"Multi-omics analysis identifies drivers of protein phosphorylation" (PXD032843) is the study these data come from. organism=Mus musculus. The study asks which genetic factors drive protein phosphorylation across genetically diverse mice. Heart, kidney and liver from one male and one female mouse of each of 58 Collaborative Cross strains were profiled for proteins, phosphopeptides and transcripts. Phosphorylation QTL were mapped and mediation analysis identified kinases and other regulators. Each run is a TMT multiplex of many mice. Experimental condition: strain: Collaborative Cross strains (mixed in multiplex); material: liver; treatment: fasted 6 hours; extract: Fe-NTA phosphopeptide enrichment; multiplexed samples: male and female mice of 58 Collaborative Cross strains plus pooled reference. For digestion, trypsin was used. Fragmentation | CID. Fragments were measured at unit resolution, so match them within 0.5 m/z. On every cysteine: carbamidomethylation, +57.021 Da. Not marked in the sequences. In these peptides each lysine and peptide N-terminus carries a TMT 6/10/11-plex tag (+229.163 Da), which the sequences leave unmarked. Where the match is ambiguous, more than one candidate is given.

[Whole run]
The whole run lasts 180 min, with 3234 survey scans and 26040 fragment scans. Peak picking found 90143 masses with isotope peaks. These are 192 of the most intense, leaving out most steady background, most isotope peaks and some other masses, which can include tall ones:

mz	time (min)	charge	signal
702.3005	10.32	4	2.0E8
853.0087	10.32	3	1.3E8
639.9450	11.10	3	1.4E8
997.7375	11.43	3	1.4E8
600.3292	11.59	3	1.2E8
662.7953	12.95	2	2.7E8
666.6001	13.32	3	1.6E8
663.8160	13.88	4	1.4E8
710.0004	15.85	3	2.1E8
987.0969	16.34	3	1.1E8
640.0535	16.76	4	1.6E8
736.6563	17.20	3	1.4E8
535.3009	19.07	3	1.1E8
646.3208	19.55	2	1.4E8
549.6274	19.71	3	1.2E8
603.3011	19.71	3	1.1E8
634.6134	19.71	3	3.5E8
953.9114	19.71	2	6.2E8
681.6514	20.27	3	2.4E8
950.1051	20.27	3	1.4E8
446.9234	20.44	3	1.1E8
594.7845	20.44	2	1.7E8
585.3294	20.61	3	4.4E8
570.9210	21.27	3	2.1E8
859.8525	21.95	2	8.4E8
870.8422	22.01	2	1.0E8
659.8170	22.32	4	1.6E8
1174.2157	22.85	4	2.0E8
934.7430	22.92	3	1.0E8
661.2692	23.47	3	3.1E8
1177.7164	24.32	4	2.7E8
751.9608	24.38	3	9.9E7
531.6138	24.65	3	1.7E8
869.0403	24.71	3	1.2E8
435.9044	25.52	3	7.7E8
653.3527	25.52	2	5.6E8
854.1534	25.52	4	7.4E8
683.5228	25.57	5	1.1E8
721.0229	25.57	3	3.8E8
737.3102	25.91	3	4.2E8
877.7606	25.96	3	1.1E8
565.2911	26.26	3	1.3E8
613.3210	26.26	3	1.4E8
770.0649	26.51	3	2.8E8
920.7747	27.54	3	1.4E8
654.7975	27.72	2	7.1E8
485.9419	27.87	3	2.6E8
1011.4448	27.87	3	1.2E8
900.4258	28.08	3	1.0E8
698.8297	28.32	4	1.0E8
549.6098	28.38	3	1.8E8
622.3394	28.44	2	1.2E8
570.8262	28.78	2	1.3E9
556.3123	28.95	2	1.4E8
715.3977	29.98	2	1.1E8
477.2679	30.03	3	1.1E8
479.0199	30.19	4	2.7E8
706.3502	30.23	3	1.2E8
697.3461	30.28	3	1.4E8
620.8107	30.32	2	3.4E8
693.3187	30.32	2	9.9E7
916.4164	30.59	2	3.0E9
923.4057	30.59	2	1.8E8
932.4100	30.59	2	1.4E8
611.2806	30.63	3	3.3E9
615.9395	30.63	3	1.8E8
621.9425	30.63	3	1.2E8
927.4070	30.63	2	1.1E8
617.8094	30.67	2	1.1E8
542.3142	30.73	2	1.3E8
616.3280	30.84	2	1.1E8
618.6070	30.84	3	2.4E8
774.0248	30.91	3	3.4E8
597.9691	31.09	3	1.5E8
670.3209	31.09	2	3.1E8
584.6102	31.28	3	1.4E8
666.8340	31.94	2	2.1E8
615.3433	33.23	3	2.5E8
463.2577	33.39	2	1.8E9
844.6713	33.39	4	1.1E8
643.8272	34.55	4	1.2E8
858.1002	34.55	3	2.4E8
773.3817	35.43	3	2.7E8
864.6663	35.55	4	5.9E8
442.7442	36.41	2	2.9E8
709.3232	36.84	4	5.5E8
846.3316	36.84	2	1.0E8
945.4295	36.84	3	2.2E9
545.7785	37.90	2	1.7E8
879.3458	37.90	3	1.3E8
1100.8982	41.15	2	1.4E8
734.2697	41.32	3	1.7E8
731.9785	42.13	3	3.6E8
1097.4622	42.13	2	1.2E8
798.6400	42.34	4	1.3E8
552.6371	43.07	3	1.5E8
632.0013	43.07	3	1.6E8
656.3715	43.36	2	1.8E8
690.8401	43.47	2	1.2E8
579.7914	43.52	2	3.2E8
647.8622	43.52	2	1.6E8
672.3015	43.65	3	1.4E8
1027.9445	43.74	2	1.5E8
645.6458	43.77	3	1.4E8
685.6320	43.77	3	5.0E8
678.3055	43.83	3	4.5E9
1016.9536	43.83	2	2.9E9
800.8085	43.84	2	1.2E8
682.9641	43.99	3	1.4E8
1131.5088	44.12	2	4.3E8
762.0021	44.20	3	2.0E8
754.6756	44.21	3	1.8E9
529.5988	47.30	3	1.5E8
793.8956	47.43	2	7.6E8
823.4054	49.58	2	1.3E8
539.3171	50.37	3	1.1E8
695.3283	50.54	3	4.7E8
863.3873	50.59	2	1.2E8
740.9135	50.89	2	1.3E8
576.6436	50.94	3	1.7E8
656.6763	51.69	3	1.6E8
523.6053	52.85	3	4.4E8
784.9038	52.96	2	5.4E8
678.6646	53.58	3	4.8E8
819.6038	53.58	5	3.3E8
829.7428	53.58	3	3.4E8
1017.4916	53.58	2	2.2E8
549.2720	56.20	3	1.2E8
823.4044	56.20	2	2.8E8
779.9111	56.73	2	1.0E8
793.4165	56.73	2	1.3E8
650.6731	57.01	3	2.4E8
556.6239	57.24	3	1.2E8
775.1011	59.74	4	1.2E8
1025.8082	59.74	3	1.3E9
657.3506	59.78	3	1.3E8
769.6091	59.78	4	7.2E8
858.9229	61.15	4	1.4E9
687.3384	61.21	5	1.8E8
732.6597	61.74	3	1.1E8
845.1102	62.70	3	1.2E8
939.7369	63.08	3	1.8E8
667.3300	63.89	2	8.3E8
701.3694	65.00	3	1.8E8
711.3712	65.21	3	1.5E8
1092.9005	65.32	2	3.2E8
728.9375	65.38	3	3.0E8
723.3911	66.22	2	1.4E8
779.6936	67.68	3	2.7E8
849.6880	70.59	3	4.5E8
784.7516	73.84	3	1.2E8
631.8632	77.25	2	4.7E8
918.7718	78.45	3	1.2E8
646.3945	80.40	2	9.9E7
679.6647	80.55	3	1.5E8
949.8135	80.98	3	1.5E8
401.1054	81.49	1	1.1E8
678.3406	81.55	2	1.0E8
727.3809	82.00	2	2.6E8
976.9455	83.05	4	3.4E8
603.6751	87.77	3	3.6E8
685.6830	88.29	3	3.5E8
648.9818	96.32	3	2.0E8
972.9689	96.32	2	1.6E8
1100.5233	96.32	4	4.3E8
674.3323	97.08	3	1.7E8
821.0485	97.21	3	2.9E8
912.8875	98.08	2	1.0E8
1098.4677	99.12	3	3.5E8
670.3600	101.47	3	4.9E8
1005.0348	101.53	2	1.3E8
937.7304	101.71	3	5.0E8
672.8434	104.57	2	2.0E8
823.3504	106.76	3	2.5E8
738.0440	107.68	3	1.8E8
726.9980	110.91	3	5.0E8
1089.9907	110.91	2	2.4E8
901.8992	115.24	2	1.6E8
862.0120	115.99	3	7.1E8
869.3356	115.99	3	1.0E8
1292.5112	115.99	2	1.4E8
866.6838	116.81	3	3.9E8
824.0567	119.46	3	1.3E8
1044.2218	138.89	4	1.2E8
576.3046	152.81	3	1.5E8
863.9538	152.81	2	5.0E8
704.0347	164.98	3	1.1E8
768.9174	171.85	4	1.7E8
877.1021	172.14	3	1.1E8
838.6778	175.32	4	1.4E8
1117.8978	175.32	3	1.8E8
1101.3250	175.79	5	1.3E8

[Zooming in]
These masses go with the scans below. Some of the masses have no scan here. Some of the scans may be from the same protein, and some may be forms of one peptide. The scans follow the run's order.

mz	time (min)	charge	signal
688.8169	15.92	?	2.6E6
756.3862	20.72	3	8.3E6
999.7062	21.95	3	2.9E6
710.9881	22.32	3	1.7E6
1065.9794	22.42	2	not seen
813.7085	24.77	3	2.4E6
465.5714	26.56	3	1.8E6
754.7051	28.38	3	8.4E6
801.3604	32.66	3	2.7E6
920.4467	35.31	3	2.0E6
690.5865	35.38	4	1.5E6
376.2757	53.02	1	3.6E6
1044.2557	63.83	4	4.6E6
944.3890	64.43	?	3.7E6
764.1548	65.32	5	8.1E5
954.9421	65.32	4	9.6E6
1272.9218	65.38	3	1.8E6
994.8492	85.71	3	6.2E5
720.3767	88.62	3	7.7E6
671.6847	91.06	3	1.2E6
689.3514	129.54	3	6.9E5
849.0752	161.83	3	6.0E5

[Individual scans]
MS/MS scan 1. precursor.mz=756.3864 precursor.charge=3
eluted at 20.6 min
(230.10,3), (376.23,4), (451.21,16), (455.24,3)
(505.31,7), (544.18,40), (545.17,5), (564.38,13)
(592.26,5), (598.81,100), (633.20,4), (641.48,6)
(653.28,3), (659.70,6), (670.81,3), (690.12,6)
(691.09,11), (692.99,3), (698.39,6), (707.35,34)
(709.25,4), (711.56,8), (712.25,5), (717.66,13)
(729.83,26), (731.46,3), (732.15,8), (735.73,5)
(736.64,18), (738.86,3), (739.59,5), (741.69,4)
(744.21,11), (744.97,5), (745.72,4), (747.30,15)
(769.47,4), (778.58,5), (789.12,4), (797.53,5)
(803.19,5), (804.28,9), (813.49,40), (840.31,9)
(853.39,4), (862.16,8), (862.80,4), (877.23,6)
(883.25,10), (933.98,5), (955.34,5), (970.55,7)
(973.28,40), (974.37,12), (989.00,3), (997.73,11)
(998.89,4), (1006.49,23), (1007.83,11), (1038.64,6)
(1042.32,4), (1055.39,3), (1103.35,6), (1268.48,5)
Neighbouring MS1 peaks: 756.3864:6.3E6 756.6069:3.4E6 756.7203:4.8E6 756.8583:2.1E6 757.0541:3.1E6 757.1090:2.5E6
Fragment matches: 732.15 [y6] | 789.12 [y7] | 973.28 [y9] | 451.21 [b4^2] | 564.38 [b6^2] | 1042.32 [y10-H3PO4] | 1268.48 [y12-H3PO4] | 883.25 [b4-H2O] | 598.81 [b7-H3PO4^2] | 691.09 [b9-H3PO4^2] | 877.23 [b13-H3PO4^2] | 933.98 [b14-H3PO4^2] | 997.73 [b15-H3PO4^2] | 544.18 [y4 or b3] | 813.49 [b12-H3PO4^2 or y13-H3PO4^2] | 974.37 [y9 iso1]
Ranked matches:
1) AQDKPES[Phospho]PSGSTQIQR, probability 98%
Source protein: Unconventional myosin-IXb (Myo9b, Q9QY06)

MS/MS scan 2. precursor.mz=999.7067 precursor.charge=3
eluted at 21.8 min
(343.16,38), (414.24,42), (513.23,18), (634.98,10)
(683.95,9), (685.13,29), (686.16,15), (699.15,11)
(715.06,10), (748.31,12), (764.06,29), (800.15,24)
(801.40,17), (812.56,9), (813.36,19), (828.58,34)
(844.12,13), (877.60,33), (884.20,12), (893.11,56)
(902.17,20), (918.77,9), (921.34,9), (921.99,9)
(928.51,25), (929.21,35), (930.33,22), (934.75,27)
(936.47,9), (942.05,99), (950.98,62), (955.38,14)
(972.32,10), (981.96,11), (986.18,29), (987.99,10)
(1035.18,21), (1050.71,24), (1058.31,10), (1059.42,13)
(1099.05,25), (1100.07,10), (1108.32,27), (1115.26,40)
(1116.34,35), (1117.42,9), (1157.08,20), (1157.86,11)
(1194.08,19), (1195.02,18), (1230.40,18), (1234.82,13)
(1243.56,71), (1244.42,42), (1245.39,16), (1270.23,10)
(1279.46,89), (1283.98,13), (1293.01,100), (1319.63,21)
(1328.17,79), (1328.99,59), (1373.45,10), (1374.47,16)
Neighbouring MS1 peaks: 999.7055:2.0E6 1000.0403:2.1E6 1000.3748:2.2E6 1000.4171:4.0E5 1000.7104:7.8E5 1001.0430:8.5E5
Fragment matches: 343.16 [y3] | 414.24 [y4] | 513.23 [y5] | 685.13 [y7] | 800.15 [y8] | 929.21 [y9] | 1058.31 [y10] | 1115.26 [y11] | 1373.45 [y13] | 1108.32 [b6] | 748.31 [b9^2] | 812.56 [b10^2] | 877.60 [b11^2] | 942.05 [b12^2] | 1035.18 [b14^2] | 1157.08 [b16^2] | 1328.17 [b20^2] | 699.15 [b9-H3PO4^2] | 828.58 [b11-H3PO4^2] | 893.11 [b12-H3PO4^2] | 921.34 [b13-H3PO4^2] | 1194.08 [b18-H3PO4^2] | 1243.56 [b19-H3PO4^2] | 686.16 [y7 iso1] | 930.33 [y9 iso1] | 1116.34 [y11 iso1]
Ranked matches:
1) EHYS[Phospho]DS[Phospho]EEEEEEGEEDGDVAPAR, probability 55%
2) EHY[Phospho]S[Phospho]DSEEEEEEGEEDGDVAPAR, probability 25%
3) EHY[Phospho]SDS[Phospho]EEEEEEGEEDGDVAPAR, probability 15%
Source protein: Inner nuclear membrane protein Man1 (Lemd3, Q9WU40)

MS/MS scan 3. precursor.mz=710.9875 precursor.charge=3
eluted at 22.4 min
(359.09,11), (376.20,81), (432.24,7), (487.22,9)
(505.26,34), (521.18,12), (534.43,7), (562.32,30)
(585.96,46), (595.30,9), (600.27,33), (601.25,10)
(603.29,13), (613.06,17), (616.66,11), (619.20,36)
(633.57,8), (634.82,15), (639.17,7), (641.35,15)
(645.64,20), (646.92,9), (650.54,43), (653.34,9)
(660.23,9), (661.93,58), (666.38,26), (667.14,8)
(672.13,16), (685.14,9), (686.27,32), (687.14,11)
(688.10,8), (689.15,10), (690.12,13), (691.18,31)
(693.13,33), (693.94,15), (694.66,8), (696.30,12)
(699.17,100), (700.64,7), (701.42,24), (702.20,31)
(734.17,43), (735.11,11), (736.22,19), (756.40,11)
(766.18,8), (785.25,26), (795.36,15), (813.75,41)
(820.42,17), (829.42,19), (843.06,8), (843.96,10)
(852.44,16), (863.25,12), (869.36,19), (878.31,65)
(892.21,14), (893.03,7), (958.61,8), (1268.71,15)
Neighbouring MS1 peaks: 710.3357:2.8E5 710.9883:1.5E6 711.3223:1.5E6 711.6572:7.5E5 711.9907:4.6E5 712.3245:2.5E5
Fragment matches: 376.20 [y1] | 505.26 [y2] | 562.32 [y3] | 619.20 [y4] | 734.17 [y5] | 863.25 [y6] | 432.24 [y6^2] | 766.18 [y11^2] | 359.09 [b1] | 487.22 [b2] | 600.27 [b3] | 634.82 [b8^2] | 699.17 [b9^2] | 785.25 [b11^2] | 813.75 [b12^2] | 878.31 [b13^2] | 660.23 [y10-H3PO4^2] | 696.30 [b4-H2O] | 521.18 [b7-H3PO4^2] | 585.96 [b8-H3PO4^2] | 650.54 [b9-H3PO4^2] | 736.22 [b11-H3PO4^2] | 829.42 [b13-H3PO4^2] | 869.36 [b13-H2O^2] | 735.11 [y5 iso1]
Ranked matches:
1) EQINEDT[Phospho]EEDGGEK, probability 99%
Source protein: High mobility group nucleosome-binding domain-containing protein 5 (Hmgn5, Q9JL35)

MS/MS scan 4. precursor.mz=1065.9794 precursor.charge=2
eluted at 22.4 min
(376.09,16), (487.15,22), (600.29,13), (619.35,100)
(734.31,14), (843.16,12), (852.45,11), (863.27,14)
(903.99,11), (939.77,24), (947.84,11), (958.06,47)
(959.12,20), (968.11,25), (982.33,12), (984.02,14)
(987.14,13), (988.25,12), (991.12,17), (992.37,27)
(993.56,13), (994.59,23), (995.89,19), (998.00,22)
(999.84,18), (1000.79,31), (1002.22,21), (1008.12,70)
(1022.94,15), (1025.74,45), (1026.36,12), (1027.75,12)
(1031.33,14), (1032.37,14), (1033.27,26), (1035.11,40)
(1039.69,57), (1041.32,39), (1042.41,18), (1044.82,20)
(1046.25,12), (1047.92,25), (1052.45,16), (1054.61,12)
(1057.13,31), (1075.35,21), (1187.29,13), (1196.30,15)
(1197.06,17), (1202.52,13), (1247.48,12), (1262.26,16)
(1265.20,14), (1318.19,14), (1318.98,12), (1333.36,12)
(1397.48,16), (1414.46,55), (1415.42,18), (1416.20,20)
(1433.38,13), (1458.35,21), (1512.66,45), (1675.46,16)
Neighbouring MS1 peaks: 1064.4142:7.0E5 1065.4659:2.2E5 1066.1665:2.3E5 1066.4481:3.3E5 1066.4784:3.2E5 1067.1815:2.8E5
The same neutral mass as scan 3, in a different charge state and at about the same time. Shared peaks include scan 3's b2, b3, y1, y4, y5 and y6.
Fragment matches: 376.09 [y1] | 619.35 [y4] | 734.31 [y5] | 863.27 [y6] | 992.37 [y7] | 487.15 [b2] | 600.29 [b3] | 843.16 [b5] | 1397.48 [b9] | 1512.66 [b10] | 1075.35 [y8-H3PO4] | 1433.38 [y11-H3PO4] | 1041.32 [b7-H3PO4] | 1414.46 [b10-H3PO4] | 1057.13 [parent-H2O^2] | 993.56 [y7 iso1] | 1042.41 [b7-H3PO4 iso1] | 1415.42 [b10-H3PO4 iso1]
Ranked matches:
1) EQINEDT[Phospho]EEDGGEK, probability 99%
Source protein: High mobility group nucleosome-binding domain-containing protein 5 (Hmgn5, Q9JL35)

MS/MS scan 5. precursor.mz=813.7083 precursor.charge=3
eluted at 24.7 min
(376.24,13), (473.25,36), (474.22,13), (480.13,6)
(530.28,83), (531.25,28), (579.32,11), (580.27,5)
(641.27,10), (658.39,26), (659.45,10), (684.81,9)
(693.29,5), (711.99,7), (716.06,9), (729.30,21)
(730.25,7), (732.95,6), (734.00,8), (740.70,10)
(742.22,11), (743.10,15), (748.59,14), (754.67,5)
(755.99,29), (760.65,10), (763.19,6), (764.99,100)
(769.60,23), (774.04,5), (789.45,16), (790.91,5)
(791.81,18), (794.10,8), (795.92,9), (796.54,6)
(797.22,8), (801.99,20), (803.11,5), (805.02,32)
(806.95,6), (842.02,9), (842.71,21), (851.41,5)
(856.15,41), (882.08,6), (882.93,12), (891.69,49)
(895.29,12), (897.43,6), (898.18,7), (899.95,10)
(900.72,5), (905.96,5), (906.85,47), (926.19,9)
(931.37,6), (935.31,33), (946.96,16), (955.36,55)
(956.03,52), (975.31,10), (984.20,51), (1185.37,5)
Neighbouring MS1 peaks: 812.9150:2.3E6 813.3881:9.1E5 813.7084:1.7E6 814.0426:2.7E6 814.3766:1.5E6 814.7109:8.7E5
Fragment matches: 376.24 [y1] | 473.25 [y2] | 530.28 [y3] | 658.39 [y4] | 729.30 [y5] | 480.13 [b2] | 579.32 [b3] | 895.29 [b6] | 734.00 [b11^2] | 791.81 [b12^2] | 856.15 [b13^2] | 891.69 [b14^2] | 955.36 [b15^2] | 984.20 [b16^2] | 684.81 [b11-H3PO4^2] | 742.22 [b12-H3PO4^2] | 806.95 [b13-H3PO4^2] | 906.85 [b15-H3PO4^2] | 935.31 [b16-H3PO4^2] | 975.31 [b16-NH3^2 or b16-H2O^2] | 474.22 [y2 iso1] | 531.25 [y3 iso1] | 580.27 [b3 iso1] | 659.45 [y4 iso1] | 730.25 [y5 iso1]
Ranked matches:
1) HIVSNDS[Phospho]SDSDDEAQGPK, probability 30%
2) HIVSNDSSDS[Phospho]DDEAQGPK, probability 30%
3) HIVSNDSS[Phospho]DSDDEAQGPK, probability 20%
4) HIVS[Phospho]NDSSDSDDEAQGPK, probability 20%
Source protein: Cytosolic phospholipase A2 (Pla2g4a, P47713)

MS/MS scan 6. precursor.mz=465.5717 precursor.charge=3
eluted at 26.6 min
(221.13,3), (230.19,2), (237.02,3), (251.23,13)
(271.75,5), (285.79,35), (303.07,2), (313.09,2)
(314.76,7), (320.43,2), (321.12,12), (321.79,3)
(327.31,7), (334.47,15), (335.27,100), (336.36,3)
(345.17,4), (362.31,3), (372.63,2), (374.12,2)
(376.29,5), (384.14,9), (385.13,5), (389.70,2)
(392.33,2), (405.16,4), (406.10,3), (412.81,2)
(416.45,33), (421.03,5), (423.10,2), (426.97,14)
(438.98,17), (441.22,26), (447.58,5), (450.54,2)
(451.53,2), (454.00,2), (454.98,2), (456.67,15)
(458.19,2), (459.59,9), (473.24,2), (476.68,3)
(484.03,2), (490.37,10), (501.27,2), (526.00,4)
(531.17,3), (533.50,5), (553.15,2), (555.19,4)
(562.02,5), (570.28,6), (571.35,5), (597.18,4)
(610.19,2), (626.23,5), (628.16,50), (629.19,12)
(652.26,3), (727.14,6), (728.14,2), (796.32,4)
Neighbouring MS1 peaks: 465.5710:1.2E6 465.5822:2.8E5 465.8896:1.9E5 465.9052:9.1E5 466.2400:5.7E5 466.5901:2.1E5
Fragment matches: 416.45 [y4] | 531.17 [y5] | 628.16 [y6] | 727.14 [y7] | 447.58 [y8^2] | 501.27 [b2] | 251.23 [b2^2] | 334.47 [b3^2] | 490.37 [b6^2] | 796.32 [y8-H3PO4] | 570.28 [b3-H3PO4] | 285.79 [b3-H3PO4^2] | 335.27 [b4-H3PO4^2] | 441.22 [b6-H3PO4^2] | 384.14 [b4^2 or b5-H3PO4^2] | 438.98 [y8-H2O^2 or y8-NH3^2] | 459.59 [parent-H2O^3] | 629.19 [y6 iso1] | 728.14 [y7 iso1]
Ranked matches:
1) DRS[Phospho]VPDLAGR, probability 99%
Source protein: Ankyrin repeat domain-containing protein 27 (Ankrd27, Q3UMR0)

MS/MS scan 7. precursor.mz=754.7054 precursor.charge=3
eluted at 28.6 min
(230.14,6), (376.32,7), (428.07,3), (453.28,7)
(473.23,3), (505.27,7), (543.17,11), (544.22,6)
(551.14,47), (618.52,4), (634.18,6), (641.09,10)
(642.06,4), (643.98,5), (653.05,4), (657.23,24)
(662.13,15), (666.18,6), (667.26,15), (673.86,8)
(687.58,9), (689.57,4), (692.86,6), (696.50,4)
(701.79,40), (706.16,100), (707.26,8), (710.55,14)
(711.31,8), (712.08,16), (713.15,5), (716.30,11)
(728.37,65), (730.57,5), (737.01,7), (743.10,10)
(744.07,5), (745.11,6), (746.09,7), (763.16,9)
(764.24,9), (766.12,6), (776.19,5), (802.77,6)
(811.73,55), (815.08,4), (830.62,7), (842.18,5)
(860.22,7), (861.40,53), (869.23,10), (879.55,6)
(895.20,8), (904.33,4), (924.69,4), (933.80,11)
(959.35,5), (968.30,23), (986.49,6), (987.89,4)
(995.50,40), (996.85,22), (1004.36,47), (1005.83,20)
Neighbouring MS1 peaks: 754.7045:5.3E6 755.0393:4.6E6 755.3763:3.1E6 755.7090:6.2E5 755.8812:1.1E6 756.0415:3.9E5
Fragment matches: 376.32 [y1] | 634.18 [y3] | 763.16 [y4] | 662.13 [y7^2] | 811.73 [y10^2] | 869.23 [y11^2] | 933.80 [y12^2] | 641.09 [b3] | 712.08 [b4] | 692.86 [b8^2] | 428.07 [b2-H3PO4] | 543.17 [b3-H3PO4] | 743.10 [b5-H3PO4] | 842.18 [b6-H3PO4] | 643.98 [b8-H3PO4^2] | 701.79 [b9-H3PO4^2] | 642.06 [b3 iso1] | 713.15 [b4 iso1] | 744.07 [b5-H3PO4 iso1]
Ranked matches:
1) S[Phospho]EDAEVSKDEEEK, probability 99%
Source protein: High mobility group nucleosome-binding domain-containing protein 5 (Hmgn5, Q9JL35)

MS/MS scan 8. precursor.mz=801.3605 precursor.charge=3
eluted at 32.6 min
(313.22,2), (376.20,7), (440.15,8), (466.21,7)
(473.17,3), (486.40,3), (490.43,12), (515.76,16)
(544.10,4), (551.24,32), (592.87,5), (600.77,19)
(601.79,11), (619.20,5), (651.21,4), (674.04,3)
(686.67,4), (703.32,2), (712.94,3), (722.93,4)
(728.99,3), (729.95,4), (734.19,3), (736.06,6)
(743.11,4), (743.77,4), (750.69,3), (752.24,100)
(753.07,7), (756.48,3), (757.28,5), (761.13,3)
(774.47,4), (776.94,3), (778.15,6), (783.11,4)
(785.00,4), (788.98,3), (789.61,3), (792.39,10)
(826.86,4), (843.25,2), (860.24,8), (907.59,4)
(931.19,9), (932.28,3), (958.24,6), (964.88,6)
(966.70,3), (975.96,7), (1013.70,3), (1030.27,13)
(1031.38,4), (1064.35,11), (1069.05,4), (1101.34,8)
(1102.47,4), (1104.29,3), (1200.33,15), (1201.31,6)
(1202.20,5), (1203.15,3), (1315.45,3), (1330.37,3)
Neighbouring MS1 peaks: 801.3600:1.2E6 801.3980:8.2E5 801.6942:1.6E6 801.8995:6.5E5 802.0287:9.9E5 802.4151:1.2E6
Fragment matches: 376.20 [y1] | 490.43 [y2] | 619.20 [y3] | 734.19 [y4] | 958.24 [y6] | 651.21 [y9^2] | 686.67 [y10^2] | 674.04 [b4] | 931.19 [b6] | 1030.27 [b7] | 515.76 [b7^2] | 1101.34 [b8] | 551.24 [b8^2] | 1200.33 [b9] | 600.77 [b9^2] | 1315.45 [b10] | 860.24 [y6-H3PO4] | 1104.29 [y8-H3PO4] | 752.24 [y12-H3PO4^2] | 843.25 [b14-H3PO4^2] | 964.88 [b16-H3PO4^2] | 932.28 [b6 iso1] | 1031.38 [b7 iso1] | 1102.47 [b8 iso1] | 1201.31 [b9 iso1]
Ranked matches:
1) EEGEQEVAVDEGS[Phospho]DENK, probability 99%
Source protein: High mobility group nucleosome-binding domain-containing protein 5 (Hmgn5, Q9JL35)

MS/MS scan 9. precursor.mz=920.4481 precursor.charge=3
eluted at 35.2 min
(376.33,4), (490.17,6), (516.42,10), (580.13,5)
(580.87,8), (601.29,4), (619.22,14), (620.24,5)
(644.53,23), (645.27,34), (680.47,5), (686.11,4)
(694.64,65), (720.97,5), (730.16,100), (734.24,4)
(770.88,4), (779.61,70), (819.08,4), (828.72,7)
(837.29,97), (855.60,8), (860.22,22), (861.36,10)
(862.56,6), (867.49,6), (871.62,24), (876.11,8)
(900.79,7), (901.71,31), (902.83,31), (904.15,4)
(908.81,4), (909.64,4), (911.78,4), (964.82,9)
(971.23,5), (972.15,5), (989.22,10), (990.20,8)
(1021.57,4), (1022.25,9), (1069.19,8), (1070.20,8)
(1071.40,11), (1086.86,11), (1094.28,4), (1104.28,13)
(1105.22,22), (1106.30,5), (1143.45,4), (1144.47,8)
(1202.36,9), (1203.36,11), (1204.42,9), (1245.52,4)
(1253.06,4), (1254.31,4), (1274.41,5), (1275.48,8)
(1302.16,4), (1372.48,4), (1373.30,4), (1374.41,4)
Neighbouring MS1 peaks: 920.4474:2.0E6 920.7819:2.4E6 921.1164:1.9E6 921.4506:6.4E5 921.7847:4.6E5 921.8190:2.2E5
Against scan 8, this peptide measures about 357.26 Da heavier. Shared peaks include that scan's y1 and y3. Shifted by that mass, divided by the ion's charge: that scan's b7^2 to 694.64 (b8^2 here), b8^2 to 730.16 (b9^2 here), b9^2 to 779.61 (b10^2 here).
Fragment matches: 376.33 [y1] | 619.22 [y3] | 1202.36 [y8] | 516.42 [b5^2] | 645.27 [b7^2] | 694.64 [b8^2] | 730.16 [b9^2] | 779.61 [b10^2] | 837.29 [b11^2] | 901.71 [b12^2] | 1071.40 [b15^2] | 964.82 [b14-H3PO4^2] | 1022.25 [b15-H3PO4^2] | 1086.86 [b16-H3PO4^2 or y17^2] | 620.24 [y3 iso1]
Ranked matches:
1) KEEGEQEVAVDEGS[Phospho]DENK, probability 99%
Source protein: High mobility group nucleosome-binding domain-containing protein 5 (Hmgn5, Q9JL35)

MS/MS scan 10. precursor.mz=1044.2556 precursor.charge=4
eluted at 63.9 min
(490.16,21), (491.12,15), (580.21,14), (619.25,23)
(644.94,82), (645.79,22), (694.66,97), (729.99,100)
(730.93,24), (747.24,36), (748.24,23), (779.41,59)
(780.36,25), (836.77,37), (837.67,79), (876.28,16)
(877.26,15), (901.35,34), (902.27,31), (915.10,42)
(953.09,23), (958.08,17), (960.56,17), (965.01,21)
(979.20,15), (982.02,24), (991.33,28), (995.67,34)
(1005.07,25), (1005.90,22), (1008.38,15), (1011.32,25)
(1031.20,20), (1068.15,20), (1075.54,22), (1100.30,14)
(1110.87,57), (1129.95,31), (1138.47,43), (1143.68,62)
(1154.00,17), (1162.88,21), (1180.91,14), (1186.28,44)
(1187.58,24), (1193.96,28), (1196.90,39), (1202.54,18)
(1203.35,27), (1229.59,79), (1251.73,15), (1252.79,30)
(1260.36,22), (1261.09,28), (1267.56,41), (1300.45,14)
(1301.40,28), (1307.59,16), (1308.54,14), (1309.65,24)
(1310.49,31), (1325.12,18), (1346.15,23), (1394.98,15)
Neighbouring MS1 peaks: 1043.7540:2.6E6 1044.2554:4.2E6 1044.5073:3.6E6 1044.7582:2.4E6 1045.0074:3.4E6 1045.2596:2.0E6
Relative to scan 9, the neutral mass is about 1414.67 Da heavier. Shared peaks include scan 9's b7^2, b8^2, b9^2, b10^2, b12^2 and y3.
Fragment matches: 490.16 [y2] | 619.25 [y3] | 747.24 [y5] | 876.28 [y6] | 953.09 [y13^2] | 1075.54 [y15^2] | 1251.73 [y18^2] | 1196.90 [y28^3] | 644.94 [b7^2] | 694.66 [b8^2] | 729.99 [b9^2] | 779.41 [b10^2] | 901.35 [b12^2] | 1202.54 [y18-H3PO4^2] | 1260.36 [y19-H3PO4^2] | 1143.68 [b17-H3PO4^2] | 1110.87 [y26^3 or b24-H3PO4^3] | 748.24 [y5 iso1]
Ranked matches:
1) KEEGEQEVAVDEGS[Phospho]DENKVEAEEEGAENK, probability 99%
Source protein: High mobility group nucleosome-binding domain-containing protein 5 (Hmgn5, Q9JL35)

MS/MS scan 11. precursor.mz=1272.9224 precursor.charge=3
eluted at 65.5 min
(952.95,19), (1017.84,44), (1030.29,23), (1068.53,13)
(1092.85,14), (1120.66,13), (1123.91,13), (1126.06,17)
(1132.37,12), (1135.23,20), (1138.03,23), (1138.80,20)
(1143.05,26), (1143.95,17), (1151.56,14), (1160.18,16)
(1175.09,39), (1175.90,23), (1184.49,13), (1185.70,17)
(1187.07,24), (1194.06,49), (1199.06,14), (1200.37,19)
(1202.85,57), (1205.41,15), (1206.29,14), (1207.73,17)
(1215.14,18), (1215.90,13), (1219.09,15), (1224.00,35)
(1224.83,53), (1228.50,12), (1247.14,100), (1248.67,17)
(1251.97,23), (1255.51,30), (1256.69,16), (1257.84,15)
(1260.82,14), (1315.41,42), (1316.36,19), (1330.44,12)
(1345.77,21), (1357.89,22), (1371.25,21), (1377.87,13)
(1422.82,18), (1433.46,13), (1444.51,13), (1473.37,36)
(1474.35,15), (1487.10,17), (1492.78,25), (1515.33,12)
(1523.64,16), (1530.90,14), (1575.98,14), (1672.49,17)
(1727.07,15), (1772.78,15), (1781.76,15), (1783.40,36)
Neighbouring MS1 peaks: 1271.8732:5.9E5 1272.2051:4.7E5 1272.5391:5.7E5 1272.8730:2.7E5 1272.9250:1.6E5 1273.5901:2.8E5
Compared with scan 8, this peptide measures about 1414.69 Da heavier. Shared peaks include that scan's b7, b9 and b10.
Fragment matches: 1205.41 [y9] | 1433.46 [y11] | 952.95 [y13^2] | 1017.84 [y14^2] | 1187.07 [y17^2] | 1030.29 [b7] | 1200.37 [b9] | 1315.41 [b10] | 1444.51 [b11] | 1783.40 [b14] | 1772.78 [y12-H2O] | 1138.03 [y17-H3PO4^2] | 1206.29 [y9 iso1] | 1316.36 [b10 iso1]
Ranked matches:
1) EEGEQEVAVDEGS[Phospho]DENKVEAEEEGAENK, probability 90%
Source protein: High mobility group nucleosome-binding domain-containing protein 5 (Hmgn5, Q9JL35)

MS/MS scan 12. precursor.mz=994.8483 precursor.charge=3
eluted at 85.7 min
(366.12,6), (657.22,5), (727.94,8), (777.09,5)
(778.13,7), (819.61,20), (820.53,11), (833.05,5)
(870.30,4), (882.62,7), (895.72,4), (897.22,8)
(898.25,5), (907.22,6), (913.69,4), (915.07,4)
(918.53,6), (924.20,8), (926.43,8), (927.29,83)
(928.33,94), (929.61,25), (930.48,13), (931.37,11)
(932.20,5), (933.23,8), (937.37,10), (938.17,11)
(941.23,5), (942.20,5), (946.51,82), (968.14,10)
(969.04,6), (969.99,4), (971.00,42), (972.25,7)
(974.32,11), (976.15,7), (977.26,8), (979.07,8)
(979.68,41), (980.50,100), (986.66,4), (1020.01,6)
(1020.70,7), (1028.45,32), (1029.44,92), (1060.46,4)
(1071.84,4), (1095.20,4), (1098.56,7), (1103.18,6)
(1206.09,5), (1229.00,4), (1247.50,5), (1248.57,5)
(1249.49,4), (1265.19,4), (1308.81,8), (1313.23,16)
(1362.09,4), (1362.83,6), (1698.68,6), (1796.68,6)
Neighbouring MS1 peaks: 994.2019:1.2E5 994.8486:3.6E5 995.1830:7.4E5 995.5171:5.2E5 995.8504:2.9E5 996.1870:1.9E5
Fragment matches: 819.61 [y15^2] | 1028.45 [y19^2] | 1313.23 [y25^2] | 882.62 [y17-H3PO4^2] | 971.00 [y18-H2O^2] | 1229.00 [y24-H3PO4^2] | 918.53 [b16-H2O^2] | 927.29 [b16^2 or b7] | 979.68 [y19-H3PO4^2 or y18^2]
Ranked matches:
1) QAQVVGDPPGS[Phospho]PSPVQRPTTLALDSR, probability 45%
2) QAQVVGDPPGSPSPVQRPTTLALDS[Phospho]R, probability 20%
3) QAQVVGDPPGSPS[Phospho]PVQRPTTLALDSR, probability 15%
4) none of these, probability 20%
Source protein: Unconventional myosin-IXb (Myo9b, Q9QY06), if the peptide is right

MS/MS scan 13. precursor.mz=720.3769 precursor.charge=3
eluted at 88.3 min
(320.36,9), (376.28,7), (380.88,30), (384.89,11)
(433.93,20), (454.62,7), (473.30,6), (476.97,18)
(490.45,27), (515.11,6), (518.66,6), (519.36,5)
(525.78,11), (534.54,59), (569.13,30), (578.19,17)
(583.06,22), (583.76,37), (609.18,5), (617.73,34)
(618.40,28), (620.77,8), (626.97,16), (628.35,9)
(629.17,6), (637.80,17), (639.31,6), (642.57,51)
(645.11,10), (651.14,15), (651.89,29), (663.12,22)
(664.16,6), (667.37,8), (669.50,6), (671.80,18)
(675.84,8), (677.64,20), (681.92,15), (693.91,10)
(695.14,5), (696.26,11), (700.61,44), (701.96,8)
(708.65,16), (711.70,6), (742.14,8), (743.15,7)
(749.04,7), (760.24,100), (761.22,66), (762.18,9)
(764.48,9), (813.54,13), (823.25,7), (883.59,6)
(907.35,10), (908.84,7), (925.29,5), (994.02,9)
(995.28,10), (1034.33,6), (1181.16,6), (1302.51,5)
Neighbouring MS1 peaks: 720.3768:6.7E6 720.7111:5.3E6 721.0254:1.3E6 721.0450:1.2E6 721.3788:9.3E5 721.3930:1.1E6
Fragment matches: 376.28 [y1] | 476.97 [y2] | 663.12 [y4] | 760.24 [y5] | 380.88 [y5^2] | 907.35 [y6] | 711.70 [y11^2] | 433.93 [b5^2] | 490.45 [b6^2] | 518.66 [b7^2] | 583.76 [b8^2] | 626.97 [b9^2] | 700.61 [b10^2] | 813.54 [b12^2] | 645.11 [y4-H2O] | 742.14 [y5-H2O] | 639.31 [b4-H3PO4] | 320.36 [b4-H3PO4^2] | 384.89 [b5-H3PO4^2] | 617.73 [b9-H2O^2] | 651.14 [b10-H3PO4^2] | 764.48 [b12-H3PO4^2] | 534.54 [b8-H3PO4^2 or y3] | 664.16 [y4 iso1]
Ranked matches:
1) RAS[Phospho]LEIGESFPEGTK, probability 99%
Source protein: Unconventional myosin-IXb (Myo9b, Q9QY06)

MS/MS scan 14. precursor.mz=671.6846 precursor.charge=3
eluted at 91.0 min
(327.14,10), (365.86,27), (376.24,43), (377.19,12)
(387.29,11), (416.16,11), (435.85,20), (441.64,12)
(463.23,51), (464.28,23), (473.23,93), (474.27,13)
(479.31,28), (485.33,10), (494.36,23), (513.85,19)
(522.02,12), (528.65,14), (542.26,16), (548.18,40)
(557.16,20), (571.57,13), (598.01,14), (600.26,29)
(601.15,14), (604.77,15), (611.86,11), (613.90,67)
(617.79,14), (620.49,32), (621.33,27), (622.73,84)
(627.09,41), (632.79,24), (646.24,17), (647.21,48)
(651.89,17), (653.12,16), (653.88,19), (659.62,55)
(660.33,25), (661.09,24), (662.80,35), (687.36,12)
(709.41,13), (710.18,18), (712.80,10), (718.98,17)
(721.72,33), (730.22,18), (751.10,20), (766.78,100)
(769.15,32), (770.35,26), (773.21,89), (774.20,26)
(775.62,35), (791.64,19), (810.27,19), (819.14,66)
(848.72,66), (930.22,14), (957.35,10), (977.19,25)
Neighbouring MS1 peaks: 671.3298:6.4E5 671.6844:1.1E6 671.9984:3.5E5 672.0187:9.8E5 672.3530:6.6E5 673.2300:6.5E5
Fragment matches: 376.24 [y1] | 473.23 [y2] | 769.15 [y4] | 528.65 [y7^2] | 620.49 [y9^2] | 416.16 [b2] | 660.33 [b4] | 773.21 [b5] | 957.35 [b7] | 479.31 [b7^2] | 622.73 [b10^2] | 687.36 [b11^2] | 819.14 [b13^2] | 542.26 [y3-H3PO4] | 613.90 [b10-H2O^2] | 721.72 [b12-H3PO4^2] | 485.33 [a3 or y6^2] | 377.19 [y1 iso1] | 474.27 [y2 iso1] | 774.20 [b5 iso1]
Ranked matches:
1) VSPM[Oxidation]LPSSSLES[Phospho]PK, probability 98%
Source protein: Unconventional myosin-IXb (Myo9b, Q9QY06)

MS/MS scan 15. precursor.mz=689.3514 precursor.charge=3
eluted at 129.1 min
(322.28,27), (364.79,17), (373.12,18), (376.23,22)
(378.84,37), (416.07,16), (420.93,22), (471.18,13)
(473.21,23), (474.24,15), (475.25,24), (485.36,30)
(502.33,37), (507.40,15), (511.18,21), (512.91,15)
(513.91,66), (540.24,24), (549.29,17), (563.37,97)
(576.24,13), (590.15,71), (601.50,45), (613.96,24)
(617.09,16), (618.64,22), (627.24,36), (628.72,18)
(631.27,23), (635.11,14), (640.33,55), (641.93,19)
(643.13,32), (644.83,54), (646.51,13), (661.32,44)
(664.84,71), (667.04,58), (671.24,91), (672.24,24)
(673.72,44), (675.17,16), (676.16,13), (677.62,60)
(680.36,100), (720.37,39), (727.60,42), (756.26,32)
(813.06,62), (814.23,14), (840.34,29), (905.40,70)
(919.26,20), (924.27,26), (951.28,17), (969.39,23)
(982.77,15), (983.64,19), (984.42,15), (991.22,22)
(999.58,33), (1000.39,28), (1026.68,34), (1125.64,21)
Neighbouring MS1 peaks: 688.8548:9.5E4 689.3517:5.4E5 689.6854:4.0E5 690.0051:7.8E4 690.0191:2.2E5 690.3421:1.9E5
Fragment matches: 373.12 [y3] | 540.24 [y4] | 627.24 [y5] | 756.26 [y6] | 378.84 [y6^2] | 813.06 [y7] | 471.18 [y8^2] | 549.29 [y10^2] | 613.96 [y11^2] | 969.39 [b7] | 1026.68 [b8] | 513.91 [b8^2] | 1125.64 [b9] | 563.37 [b9^2] | 720.37 [b12^2] | 473.21 [a3] | 814.23 [y7 iso1]
Ranked matches:
1) GVDLLLEGVQGESS[Phospho]PTR, probability 90%
Source protein: Ribosomal protein S6 kinase delta-1 (Rps6kc1, Q8BLK9)

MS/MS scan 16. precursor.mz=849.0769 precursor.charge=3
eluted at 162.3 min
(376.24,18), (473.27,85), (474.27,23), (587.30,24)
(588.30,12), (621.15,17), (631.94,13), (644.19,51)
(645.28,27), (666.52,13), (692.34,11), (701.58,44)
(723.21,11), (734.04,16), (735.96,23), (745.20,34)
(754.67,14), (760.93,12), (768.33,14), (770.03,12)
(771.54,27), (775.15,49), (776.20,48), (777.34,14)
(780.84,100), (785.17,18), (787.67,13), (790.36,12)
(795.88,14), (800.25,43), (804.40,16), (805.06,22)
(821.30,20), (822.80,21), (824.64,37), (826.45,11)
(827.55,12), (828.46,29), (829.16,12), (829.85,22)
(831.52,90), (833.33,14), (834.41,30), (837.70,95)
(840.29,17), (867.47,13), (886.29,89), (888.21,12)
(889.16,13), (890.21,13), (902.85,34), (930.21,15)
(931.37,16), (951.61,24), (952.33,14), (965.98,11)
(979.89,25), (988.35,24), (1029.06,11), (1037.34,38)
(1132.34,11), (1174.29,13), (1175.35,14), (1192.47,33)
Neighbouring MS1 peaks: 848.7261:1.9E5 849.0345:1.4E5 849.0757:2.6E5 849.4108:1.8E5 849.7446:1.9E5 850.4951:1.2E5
Fragment matches: 376.24 [y1] | 473.27 [y2] | 587.30 [y3] | 644.19 [y4] | 775.15 [y5] | 888.21 [y6] | 829.16 [b13^2] | 886.29 [b14^2] | 951.61 [b15^2] | 979.89 [b16^2] | 1037.34 [b17^2] | 701.58 [b11-H3PO4^2] | 745.20 [b12-H3PO4^2] | 902.85 [b15-H3PO4^2] | 474.27 [y2 iso1] | 588.30 [y3 iso1] | 645.28 [y4 iso1]
Ranked matches:
1) YFDS[Phospho]FGDLSSASAIMGNPK, probability 35%
2) YFDSFGDLSSAS[Phospho]AIMGNPK, probability 20%
3) YFDSFGDLSS[Phospho]ASAIMGNPK, probability 20%
4) YFDSFGDLS[Phospho]SASAIMGNPK, probability 15%
Source protein: Hemoglobin subunit beta-2 (Hbb-b2, P02089) (or a close relative)

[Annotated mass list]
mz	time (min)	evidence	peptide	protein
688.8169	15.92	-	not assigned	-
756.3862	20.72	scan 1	AQDKPES[Phospho]PSGSTQIQR	Myo9b
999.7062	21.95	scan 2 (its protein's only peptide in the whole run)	EHYS[Phospho]DS[Phospho]EEEEEEGEEDGDVAPAR (site uncertain)	Lemd3 (rests on one peptide)
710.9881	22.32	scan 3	EQINEDT[Phospho]EEDGGEK	Hmgn5
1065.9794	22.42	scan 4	EQINEDT[Phospho]EEDGGEK	Hmgn5
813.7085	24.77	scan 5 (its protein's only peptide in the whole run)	HIVSNDS[Phospho]SDSDDEAQGPK (site uncertain)	Pla2g4a (rests on one peptide)
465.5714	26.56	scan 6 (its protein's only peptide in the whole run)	DRS[Phospho]VPDLAGR	Ankrd27 (rests on one peptide)
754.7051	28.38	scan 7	S[Phospho]EDAEVSKDEEEK	Hmgn5
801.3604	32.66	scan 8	EEGEQEVAVDEGS[Phospho]DENK	Hmgn5
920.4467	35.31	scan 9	KEEGEQEVAVDEGS[Phospho]DENK	Hmgn5
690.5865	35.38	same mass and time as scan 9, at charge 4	KEEGEQEVAVDEGS[Phospho]DENK	Hmgn5
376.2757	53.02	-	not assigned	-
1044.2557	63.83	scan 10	KEEGEQEVAVDEGS[Phospho]DENKVEAEEEGAENK	Hmgn5
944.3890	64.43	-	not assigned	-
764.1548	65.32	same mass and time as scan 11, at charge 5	EEGEQEVAVDEGS[Phospho]DENKVEAEEEGAENK	Hmgn5
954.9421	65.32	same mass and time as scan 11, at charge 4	EEGEQEVAVDEGS[Phospho]DENKVEAEEEGAENK	Hmgn5
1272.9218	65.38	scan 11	EEGEQEVAVDEGS[Phospho]DENKVEAEEEGAENK	Hmgn5
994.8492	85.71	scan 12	QAQVVGDPPGS[Phospho]PSPVQRPTTLALDSR (only a guess)	Myo9b, if the peptide is right
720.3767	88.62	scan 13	RAS[Phospho]LEIGESFPEGTK	Myo9b
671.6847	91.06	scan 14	VSPM[Oxidation]LPSSSLES[Phospho]PK	Myo9b
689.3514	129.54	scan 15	GVDLLLEGVQGESS[Phospho]PTR	Rps6kc1
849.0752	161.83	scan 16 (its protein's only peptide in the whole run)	YFDS[Phospho]FGDLSSASAIMGNPK (site uncertain)	Hbb-b2 (or a close relative) (rests on one peptide)

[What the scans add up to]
- Scans 1, 13 and 14: 3 peptides of Unconventional myosin-IXb (Myo9b, Q9QY06). These scans cover residues 1173-1187, 1234-1247 and 1258-1273 of its 2114 residues. Scan 12 may belong here too.
- Scans 3, 4, 7, 8, 9, 10 and 11: 6 peptides of High mobility group nucleosome-binding domain-containing protein 5 (Hmgn5, Q9JL35). These scans cover residues 99-112, 167-179 and 363-391 of its 406 residues.